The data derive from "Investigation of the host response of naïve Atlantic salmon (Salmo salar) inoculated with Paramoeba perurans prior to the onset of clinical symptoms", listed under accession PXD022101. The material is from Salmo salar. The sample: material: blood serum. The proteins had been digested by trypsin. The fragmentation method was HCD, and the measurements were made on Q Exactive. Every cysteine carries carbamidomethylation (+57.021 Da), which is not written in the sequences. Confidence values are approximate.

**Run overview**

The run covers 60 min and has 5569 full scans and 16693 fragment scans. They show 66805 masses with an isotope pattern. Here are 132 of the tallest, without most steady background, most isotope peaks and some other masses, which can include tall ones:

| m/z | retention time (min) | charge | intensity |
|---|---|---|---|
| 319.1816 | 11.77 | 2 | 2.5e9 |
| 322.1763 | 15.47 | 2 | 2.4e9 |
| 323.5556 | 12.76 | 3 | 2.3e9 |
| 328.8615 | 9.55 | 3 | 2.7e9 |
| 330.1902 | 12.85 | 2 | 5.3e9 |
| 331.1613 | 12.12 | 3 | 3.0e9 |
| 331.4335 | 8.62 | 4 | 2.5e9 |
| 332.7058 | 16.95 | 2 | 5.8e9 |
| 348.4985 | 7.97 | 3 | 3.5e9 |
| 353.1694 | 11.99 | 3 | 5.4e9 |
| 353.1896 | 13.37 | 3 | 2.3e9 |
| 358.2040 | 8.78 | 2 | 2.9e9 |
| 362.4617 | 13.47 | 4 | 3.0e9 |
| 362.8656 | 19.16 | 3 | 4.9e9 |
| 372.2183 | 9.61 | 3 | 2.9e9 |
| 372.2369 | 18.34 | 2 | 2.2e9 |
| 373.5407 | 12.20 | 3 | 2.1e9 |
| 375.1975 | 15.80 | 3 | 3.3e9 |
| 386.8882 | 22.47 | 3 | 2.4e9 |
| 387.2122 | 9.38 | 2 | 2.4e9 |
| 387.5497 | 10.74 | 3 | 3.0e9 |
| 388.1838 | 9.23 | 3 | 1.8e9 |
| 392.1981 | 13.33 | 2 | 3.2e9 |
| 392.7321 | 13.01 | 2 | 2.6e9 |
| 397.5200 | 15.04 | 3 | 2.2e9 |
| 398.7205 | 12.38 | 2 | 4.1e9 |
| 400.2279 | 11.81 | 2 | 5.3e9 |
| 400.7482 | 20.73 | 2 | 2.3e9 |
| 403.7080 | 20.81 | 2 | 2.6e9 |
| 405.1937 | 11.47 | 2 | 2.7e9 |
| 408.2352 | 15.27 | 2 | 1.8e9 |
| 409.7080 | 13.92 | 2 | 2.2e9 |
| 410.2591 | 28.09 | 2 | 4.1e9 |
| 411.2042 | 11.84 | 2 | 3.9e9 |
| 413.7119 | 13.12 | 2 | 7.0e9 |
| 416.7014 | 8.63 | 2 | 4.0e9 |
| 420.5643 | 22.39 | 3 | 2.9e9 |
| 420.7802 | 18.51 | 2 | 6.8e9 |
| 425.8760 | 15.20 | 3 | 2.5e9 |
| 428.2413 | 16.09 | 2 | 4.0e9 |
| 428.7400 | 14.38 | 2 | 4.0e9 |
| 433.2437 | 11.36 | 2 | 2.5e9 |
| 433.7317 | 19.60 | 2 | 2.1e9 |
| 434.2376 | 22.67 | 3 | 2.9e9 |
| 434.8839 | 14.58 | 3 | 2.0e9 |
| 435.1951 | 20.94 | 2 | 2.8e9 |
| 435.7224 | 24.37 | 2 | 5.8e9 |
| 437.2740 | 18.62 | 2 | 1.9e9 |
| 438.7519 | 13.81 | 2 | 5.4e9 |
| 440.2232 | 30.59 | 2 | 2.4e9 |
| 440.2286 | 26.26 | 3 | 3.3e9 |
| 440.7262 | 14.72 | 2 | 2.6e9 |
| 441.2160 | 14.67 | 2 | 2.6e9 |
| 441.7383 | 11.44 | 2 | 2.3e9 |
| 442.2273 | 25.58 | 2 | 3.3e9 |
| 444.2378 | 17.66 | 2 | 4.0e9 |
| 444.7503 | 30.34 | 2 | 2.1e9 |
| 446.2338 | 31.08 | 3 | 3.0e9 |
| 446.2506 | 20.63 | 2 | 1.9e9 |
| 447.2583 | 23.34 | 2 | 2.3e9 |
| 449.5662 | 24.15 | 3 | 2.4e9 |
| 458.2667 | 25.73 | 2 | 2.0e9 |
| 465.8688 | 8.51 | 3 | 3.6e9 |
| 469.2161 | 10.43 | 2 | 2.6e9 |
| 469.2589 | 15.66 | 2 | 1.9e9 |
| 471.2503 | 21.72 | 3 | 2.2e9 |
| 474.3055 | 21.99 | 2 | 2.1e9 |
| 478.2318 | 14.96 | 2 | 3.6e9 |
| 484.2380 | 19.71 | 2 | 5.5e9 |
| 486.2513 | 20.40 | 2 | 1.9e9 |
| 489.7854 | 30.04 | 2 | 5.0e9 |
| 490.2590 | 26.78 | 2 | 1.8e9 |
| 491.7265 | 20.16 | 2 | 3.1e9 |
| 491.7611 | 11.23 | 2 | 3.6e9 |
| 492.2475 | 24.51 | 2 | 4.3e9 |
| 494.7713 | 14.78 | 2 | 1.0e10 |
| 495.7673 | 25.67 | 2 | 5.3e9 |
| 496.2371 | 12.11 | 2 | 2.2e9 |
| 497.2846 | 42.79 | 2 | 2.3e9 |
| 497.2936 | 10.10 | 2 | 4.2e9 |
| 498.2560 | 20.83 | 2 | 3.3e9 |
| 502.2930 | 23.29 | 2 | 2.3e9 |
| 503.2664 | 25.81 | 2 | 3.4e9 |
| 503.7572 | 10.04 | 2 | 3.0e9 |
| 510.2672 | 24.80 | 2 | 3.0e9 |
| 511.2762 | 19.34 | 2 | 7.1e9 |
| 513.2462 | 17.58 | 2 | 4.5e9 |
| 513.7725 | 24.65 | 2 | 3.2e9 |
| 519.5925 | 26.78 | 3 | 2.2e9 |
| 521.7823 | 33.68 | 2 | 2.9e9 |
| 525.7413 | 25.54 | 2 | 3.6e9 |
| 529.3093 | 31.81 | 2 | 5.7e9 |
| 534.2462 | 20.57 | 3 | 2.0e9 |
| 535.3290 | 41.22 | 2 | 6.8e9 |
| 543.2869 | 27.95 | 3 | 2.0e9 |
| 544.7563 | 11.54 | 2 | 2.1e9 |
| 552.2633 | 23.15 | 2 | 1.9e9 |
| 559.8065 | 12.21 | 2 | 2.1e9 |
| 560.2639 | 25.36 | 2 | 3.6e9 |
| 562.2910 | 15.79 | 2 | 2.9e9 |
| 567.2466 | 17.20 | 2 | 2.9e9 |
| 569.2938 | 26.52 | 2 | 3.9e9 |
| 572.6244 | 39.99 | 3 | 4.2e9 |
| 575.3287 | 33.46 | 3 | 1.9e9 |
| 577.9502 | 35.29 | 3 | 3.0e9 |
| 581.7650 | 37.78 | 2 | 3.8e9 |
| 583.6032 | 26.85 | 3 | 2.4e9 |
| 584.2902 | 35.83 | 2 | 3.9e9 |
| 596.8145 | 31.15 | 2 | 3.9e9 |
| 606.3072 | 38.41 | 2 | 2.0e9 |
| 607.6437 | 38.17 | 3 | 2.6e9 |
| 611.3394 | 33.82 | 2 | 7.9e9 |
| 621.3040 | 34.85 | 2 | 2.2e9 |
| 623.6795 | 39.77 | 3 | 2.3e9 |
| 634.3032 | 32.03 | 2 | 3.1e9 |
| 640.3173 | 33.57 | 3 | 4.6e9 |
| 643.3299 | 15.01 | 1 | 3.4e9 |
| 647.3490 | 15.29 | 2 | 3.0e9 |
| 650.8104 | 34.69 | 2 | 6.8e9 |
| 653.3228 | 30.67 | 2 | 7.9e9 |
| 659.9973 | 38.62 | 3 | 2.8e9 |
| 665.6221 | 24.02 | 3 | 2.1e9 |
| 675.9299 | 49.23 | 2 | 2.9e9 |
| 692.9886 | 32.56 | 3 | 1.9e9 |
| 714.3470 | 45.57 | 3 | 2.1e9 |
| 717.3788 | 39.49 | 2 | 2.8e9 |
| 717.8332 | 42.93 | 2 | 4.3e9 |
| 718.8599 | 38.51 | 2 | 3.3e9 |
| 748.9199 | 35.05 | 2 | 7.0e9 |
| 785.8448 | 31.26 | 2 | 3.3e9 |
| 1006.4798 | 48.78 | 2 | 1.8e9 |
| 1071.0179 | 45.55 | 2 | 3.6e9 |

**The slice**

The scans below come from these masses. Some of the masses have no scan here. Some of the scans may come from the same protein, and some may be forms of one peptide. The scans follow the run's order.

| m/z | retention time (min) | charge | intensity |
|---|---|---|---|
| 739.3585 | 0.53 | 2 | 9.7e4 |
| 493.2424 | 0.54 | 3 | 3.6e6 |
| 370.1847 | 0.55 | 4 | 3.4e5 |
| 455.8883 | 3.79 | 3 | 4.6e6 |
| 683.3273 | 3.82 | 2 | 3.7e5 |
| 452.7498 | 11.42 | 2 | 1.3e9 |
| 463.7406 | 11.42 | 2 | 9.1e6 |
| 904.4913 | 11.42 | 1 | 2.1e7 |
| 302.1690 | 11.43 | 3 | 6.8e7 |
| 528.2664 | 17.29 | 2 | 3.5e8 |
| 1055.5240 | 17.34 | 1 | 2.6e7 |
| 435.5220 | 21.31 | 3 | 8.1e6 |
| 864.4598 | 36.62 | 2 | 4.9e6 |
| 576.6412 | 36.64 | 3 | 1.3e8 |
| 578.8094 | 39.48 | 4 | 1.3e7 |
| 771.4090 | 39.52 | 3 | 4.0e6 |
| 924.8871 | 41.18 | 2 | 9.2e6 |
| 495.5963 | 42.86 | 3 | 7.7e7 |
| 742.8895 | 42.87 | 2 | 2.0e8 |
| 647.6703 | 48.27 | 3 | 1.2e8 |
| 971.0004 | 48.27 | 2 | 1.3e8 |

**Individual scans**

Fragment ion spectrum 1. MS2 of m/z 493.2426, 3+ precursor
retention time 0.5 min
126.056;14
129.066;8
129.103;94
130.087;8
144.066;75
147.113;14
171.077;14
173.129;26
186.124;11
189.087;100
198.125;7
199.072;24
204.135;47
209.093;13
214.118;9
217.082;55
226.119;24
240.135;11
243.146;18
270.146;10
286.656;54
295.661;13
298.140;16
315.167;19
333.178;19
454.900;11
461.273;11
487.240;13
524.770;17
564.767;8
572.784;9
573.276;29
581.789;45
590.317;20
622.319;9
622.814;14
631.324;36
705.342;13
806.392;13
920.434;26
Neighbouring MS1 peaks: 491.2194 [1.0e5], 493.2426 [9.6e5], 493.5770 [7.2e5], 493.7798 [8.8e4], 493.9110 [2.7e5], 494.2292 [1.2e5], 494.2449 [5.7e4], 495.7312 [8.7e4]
Call: DTVNKNTDEKEGK, probability 99%
Labelled peaks: 189.087 [a2], 129.103 [y1-H2O], 217.082 [b2], 286.656 [y5-H2O 2+], 204.135 [y2], 581.789 [y10 2+], 631.324 [y11 2+], 573.276 [b10 2+], 920.434 [y8], 199.072 [b2-H2O], 590.317 [y5], 333.178 [y3], 315.167 [y3-H2O], 243.146 [internal NK], 524.770 [y9 2+], 298.140 [b3-H2O], 622.814 [y11-NH3 2+], 147.113 [y1], 806.392 [y7], 295.661 [y5 2+], 487.240 [p-H2O 3+], 705.342 [y6], 454.900 [y12 3+], 186.124 [y2-H2O], 461.273 [y4], 572.784 [y10-H2O 2+], 214.118 [internal VN], 622.319 [y11-H2O 2+], 130.087 [y1-NH3], 564.767 [b10-NH3 2+]

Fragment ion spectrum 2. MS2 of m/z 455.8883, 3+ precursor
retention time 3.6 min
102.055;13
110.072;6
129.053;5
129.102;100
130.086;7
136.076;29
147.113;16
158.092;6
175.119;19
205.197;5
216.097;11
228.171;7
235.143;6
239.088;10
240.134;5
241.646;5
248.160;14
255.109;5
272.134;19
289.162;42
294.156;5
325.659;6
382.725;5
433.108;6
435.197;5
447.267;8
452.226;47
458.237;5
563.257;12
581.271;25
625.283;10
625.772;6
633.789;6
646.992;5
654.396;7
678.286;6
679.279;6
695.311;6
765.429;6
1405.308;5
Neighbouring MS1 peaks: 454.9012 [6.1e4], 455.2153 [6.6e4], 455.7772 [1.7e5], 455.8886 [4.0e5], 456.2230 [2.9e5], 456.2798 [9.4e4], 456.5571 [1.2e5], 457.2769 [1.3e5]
Call: VKNTNNNEYNR, probability 99%
Labelled peaks: 452.226 [y3], 289.162 [y2], 136.076 [Y immonium], 581.271 [y4], 175.119 [y1], 272.134 [y2-NH3], 102.055 [E immonium], 563.257 [y4-H2O], 216.097 [internal NT], 625.283 [y10-NH3 2+], 228.171 [b2], 678.286 [y5-NH3], 695.311 [y5], 158.092 [y1-NH3], 633.789 [y10 2+], 435.197 [y3-NH3], 458.237 [internal KNTN]

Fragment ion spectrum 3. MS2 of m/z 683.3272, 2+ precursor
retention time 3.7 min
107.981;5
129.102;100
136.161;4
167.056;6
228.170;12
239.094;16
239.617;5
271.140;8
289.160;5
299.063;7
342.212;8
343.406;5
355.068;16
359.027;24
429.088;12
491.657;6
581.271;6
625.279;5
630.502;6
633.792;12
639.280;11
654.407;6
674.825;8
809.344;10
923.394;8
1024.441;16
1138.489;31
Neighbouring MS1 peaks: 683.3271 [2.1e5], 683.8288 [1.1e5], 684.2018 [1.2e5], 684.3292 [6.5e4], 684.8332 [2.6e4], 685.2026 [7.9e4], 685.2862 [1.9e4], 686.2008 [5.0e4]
Same neutral mass as scan 2, in a different charge state and at about the same time. Shared peaks include scan 2's b2, y2, y4 and y10 2+.
Call: VKNTNNNEYNR, probability 99%
Labelled peaks: 1138.489 [y9], 1024.441 [y8], 228.170 [b2], 633.792 [y10 2+], 809.344 [y6], 923.394 [y7], 342.212 [b3], 581.271 [y4], 625.279 [y10-NH3 2+], 289.160 [y2]

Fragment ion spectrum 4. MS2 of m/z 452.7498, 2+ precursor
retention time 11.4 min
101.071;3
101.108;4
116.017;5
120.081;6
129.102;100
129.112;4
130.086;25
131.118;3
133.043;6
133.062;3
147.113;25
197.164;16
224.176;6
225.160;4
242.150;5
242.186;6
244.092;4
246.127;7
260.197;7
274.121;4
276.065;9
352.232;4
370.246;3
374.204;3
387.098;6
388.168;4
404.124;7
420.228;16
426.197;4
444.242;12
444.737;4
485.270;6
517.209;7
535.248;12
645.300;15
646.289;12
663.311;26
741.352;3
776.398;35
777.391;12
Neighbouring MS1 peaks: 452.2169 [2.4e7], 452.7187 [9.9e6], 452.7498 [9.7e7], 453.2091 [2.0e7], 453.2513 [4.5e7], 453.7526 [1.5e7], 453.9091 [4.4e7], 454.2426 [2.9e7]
Call: KLQDCIK, probability 99%
Labelled peaks: 129.102 [y1-H2O], 776.398 [y6], 663.311 [y5], 147.113 [y1], 130.086 [y1-NH3], 420.228 [y3], 645.300 [b5], 646.289 [y5-NH3], 444.242 [p-NH3 2+], 535.248 [y4], 276.065 [internal DC], 260.197 [y2], 246.127 [internal CI-CO], 404.124 [internal QDC], 517.209 [internal LQDC], 485.270 [b4], 224.176 [b2-H2O], 133.043 [C(cam) immonium], 242.186 [b2], 242.150 [internal LQ], 101.108 [a1], 352.232 [b3-H2O], 274.121 [internal CI], 225.160 [b2-NH3], 244.092 [internal QD], 741.352 [b6-NH3], 101.071 [Q immonium], 370.246 [b3]

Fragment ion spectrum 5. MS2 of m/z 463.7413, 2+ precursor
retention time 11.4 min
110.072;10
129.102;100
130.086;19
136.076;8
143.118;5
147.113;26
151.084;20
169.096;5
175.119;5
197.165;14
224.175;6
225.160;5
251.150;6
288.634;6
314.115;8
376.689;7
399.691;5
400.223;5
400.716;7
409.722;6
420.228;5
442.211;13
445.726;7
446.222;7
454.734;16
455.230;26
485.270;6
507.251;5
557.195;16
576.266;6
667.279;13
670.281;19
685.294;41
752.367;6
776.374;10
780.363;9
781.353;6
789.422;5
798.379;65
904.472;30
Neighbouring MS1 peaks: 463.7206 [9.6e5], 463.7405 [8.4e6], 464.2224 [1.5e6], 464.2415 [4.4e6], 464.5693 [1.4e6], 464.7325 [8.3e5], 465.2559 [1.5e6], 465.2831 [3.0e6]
Compared with scan 4, the neutral mass is about 21.98 Da heavier. Shared peaks include that scan's y1 and y3. Moved by the same mass: that scan's b4 to 507.251, b5 to 667.279, y5 to 685.294, y6 to 798.379.
Call: KLQDCIK + a sodium ion in place of a proton (+21.982 Da) (site open), probability 90%
Labelled peaks: 129.102 [y1-H2O], 798.379 [y6], 685.294 [y5], 455.230 [p-NH3 2+], 147.113 [y1], 130.086 [y1-NH3], 454.734 [p-H2O 2+], 667.279 [b5], 780.363 [b6], 781.353 [y6-NH3], 752.367 [a6], 224.175 [b2-H2O], 420.228 [y3], 507.251 [b4], 225.160 [b2-NH3], 399.691 [y6 2+]

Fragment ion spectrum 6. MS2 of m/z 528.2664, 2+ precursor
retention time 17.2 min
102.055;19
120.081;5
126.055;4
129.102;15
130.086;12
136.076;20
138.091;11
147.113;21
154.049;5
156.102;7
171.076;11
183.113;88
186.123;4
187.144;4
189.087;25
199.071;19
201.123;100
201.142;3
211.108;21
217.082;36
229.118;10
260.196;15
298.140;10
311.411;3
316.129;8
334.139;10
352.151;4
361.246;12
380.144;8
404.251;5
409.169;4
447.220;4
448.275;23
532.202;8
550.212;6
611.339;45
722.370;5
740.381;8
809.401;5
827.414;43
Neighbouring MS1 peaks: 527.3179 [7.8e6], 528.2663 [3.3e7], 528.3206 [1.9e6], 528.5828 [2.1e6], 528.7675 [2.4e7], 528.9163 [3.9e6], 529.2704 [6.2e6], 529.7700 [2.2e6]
Call: EVSEYSTIK, probability 99%
Labelled peaks: 201.123 [a2], 611.339 [y5], 827.414 [y7], 217.082 [internal SE], 189.087 [internal ST], 448.275 [y4], 211.108 [b2-H2O], 147.113 [y1], 136.076 [Y immonium], 102.055 [a1], 199.071 [internal SE-H2O], 260.196 [y2], 129.102 [y1-H2O], 361.246 [y3], 130.086 [y1-NH3], 171.076 [internal ST-H2O], 298.140 [b3-H2O], 334.139 [internal YST-H2O], 229.118 [b2], 740.381 [y6], 380.144 [internal SEY], 722.370 [y6-H2O], 809.401 [y7-H2O], 352.151 [internal YST]

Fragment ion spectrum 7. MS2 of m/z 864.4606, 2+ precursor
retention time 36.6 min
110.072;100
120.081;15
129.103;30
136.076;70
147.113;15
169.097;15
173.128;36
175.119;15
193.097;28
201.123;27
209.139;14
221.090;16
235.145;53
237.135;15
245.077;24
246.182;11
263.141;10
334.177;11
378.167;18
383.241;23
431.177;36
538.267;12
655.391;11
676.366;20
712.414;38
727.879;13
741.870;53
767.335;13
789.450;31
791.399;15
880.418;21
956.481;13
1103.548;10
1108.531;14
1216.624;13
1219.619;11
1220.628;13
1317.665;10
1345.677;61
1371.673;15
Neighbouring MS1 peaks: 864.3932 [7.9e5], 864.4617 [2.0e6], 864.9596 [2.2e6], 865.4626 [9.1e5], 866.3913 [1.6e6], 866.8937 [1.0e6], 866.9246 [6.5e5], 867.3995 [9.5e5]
Call: SRDLQVAGEFLEHVK, probability 90%
Labelled peaks: 110.072 [H immonium], 1345.677 [b12], 741.870 [b13 2+], 129.103 [y1-H2O], 383.241 [y3], 676.366 [y12-H2O 2+], 147.113 [y1], 791.399 [b14 2+], 120.081 [F immonium], 956.481 [b9], 1216.624 [b11], 246.182 [y2], 1103.548 [b10]

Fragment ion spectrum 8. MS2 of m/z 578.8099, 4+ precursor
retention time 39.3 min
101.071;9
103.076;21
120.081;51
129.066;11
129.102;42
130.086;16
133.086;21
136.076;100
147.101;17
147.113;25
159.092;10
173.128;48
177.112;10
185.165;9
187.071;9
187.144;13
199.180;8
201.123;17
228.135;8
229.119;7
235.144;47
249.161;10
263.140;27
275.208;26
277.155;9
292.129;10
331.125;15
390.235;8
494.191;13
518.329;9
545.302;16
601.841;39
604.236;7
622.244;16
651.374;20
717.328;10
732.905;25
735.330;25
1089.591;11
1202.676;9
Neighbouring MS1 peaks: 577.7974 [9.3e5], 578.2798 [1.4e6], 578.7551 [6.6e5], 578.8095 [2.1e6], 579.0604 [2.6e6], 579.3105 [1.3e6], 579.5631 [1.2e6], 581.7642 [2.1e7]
Call: SGGEYQLIYVLNQDTIKDKK, probability 99%
Labelled peaks: 136.076 [Y immonium], 235.144 [internal YV-CO], 129.102 [y1-H2O], 601.841 [y10 2+], 263.140 [internal YV], 275.208 [y2], 732.905 [y12 2+], 147.113 [y1], 735.330 [b7], 651.374 [y11 2+], 130.086 [y1-NH3], 622.244 [b6], 545.302 [y9 2+], 331.125 [b4], 494.191 [b5], 1089.591 [y9], 292.129 [internal YQ], 249.161 [internal IY-CO], 1202.676 [y10], 277.155 [internal IY], 518.329 [y4], 187.071 [internal GE], 101.071 [Q immonium], 228.135 [internal LN], 390.235 [y3], 604.236 [b6-H2O]

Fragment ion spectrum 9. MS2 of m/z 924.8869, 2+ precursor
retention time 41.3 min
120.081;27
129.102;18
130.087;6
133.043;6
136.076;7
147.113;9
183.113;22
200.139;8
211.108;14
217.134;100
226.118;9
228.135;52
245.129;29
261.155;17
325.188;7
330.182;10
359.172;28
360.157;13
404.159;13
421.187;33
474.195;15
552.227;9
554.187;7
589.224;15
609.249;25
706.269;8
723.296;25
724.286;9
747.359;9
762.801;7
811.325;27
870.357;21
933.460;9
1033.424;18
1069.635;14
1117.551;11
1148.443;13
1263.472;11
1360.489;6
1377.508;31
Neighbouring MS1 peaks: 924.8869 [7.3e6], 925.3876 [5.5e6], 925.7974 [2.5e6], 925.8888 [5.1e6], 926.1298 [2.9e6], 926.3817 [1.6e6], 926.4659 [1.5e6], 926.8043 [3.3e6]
Call: INPFNN(deam)DYFNGMCNK, probability 98%
Labelled peaks: 217.134 [internal PF-CO], 228.135 [b2], 421.187 [y3], 1377.508 [y11], 245.129 [internal PF], 359.172 [internal NPF], 120.081 [F immonium], 811.325 [y13 2+], 723.296 [y6], 609.249 [y5], 870.357 [y7], 1033.424 [y8], 129.102 [y1-H2O], 261.155 [y2], 589.224 [internal PFNN(deam)D], 211.108 [b2-NH3], 404.159 [y3-NH3], 1148.443 [y9], 1263.472 [y10], 147.113 [y1], 552.227 [y4], 706.269 [y6-NH3], 200.139 [a2], 136.076 [Y immonium], 325.188 [b3], 762.801 [y12 2+], 133.043 [C(cam) immonium], 1360.489 [y11-NH3], 130.087 [y1-NH3]

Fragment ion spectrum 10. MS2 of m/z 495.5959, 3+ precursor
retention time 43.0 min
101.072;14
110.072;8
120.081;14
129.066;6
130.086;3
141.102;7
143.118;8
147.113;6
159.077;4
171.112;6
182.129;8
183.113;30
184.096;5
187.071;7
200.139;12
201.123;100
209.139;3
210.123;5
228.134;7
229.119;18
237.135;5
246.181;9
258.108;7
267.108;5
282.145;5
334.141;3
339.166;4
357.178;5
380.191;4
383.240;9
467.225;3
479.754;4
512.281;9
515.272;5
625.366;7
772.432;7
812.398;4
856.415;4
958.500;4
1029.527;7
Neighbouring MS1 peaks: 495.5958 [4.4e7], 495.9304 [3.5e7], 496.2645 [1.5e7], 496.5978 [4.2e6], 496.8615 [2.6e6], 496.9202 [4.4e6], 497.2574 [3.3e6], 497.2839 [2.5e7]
Relative to scan 7, this peptide measures about 243.14 Da lighter. Recurring here: scan 7's y1, y2 and y3.
Call: DLQVAGEFLEHVK, probability 99%
Labelled peaks: 201.123 [a2], 229.119 [b2], 120.081 [F immonium], 101.072 [Q immonium], 200.139 [internal QV-CO], 512.281 [y4], 383.240 [y3], 246.181 [y2], 143.118 [internal VA-CO], 110.072 [H immonium], 625.366 [y5], 187.071 [internal GE], 258.108 [internal AGE], 228.134 [internal QV], 772.432 [y6], 129.066 [internal AG], 147.113 [y1], 171.112 [internal VA], 267.108 [internal EH], 515.272 [y9 2+], 237.135 [internal HV], 357.178 [b3], 958.500 [y8], 380.191 [internal LEH], 339.166 [b3-H2O], 479.754 [y8 2+], 159.077 [internal GE-CO], 209.139 [internal HV-CO], 130.086 [y1-NH3], 334.141 [internal GEF]

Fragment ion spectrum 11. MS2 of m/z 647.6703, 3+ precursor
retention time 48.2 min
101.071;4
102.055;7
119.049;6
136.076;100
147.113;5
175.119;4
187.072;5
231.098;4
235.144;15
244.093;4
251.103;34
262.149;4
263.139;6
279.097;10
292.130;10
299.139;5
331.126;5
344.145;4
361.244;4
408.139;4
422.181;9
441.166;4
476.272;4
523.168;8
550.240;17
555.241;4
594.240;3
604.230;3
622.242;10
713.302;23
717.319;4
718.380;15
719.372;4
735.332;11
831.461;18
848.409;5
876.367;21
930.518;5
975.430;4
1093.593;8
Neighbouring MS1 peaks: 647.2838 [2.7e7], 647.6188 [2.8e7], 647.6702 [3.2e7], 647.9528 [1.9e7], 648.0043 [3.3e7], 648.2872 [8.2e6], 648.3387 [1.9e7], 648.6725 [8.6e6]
Compared with scan 8, the neutral mass is about 371.22 Da lighter. The peaks in common include scan 8's b4, b6, b7 and y1. Moved by the same mass: scan 8's y9 to 718.380 (y6 here), y10 to 831.461 (y7 here).
Call: SGGEYQLIYVLNQDTIK, probability 99%
Labelled peaks: 136.076 [Y immonium], 831.461 [y7], 235.144 [internal YV-CO], 718.380 [y6], 735.332 [b7], 622.242 [b6], 292.130 [internal YQ], 1093.593 [y9], 102.055 [E immonium], 263.139 [internal YV], 331.126 [b4], 187.072 [internal GE], 930.518 [y8], 147.113 [y1], 848.409 [b8], 244.093 [internal QD], 476.272 [y4], 717.319 [b7-H2O], 361.244 [y3], 101.071 [Q immonium], 604.230 [b6-H2O]
Probable co-eluting peptide: DYEDVITEVYYQCSR (3+, m/z 647.28): 175.119 [y1], 262.149 [y2], 279.097 [b2], 408.139 [b3], 422.181 [y3], 523.168 [b4], 550.240 [y4], 713.302 [y5], 876.367 [y6], 975.430 [y7]

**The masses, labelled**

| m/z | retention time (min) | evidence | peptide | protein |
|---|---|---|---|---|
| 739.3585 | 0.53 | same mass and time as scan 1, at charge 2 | DTVNKNTDEKEGK | Complement component C9 (A0A1S3LT49) |
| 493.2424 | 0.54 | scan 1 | DTVNKNTDEKEGK | Complement component C9 (A0A1S3LT49) |
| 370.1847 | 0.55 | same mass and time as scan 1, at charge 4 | DTVNKNTDEKEGK | Complement component C9 (A0A1S3LT49) |
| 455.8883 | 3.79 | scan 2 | VKNTNNNEYNR | Complement component C9 (A0A1S3LT49) |
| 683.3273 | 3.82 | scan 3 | VKNTNNNEYNR | Complement component C9 (A0A1S3LT49) |
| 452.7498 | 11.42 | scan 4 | KLQDCIK | Complement component C9 (A0A1S3LT49) |
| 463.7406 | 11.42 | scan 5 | KLQDCIK with a sodium ion in place of a proton (+21.982 Da) (unlocalised) | Complement component C9 (A0A1S3LT49) |
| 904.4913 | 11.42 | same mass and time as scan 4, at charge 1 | KLQDCIK | Complement component C9 (A0A1S3LT49) |
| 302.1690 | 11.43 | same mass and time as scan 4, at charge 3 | KLQDCIK | Complement component C9 (A0A1S3LT49) |
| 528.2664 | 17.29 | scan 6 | EVSEYSTIK | Complement component C9 (A0A1S3LT49) |
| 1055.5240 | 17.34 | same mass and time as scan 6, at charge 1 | EVSEYSTIK | Complement component C9 (A0A1S3LT49) |
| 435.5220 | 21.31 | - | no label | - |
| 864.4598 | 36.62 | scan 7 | SRDLQVAGEFLEHVK | Complement component C9 (A0A1S3LT49) |
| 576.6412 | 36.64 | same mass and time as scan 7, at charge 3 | SRDLQVAGEFLEHVK | Complement component C9 (A0A1S3LT49) |
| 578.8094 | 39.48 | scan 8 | SGGEYQLIYVLNQDTIKDKK | Complement component C9 (A0A1S3LT49) |
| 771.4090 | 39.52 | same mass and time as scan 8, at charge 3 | SGGEYQLIYVLNQDTIKDKK | Complement component C9 (A0A1S3LT49) |
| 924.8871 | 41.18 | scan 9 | INPFNN(deam)DYFNGMCNK | Complement component C9 (A0A1S3LT49) |
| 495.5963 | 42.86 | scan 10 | DLQVAGEFLEHVK | Complement component C9 (A0A1S3LT49) |
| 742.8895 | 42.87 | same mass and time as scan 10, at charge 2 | DLQVAGEFLEHVK | Complement component C9 (A0A1S3LT49) |
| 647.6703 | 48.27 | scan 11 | SGGEYQLIYVLNQDTIK | Complement component C9 (A0A1S3LT49) |
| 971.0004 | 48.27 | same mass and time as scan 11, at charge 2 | SGGEYQLIYVLNQDTIK | Complement component C9 (A0A1S3LT49) |

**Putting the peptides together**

- Scans 1, 2, 3, 4, 5, 6, 7, 8, 9, 10 and 11: 9 peptides of Complement component C9 (c9, A0A1S3LT49). These scans cover residues 174-199, 280-288, 308-322, 350-369, 374-380 and 406-418 of its 602 residues.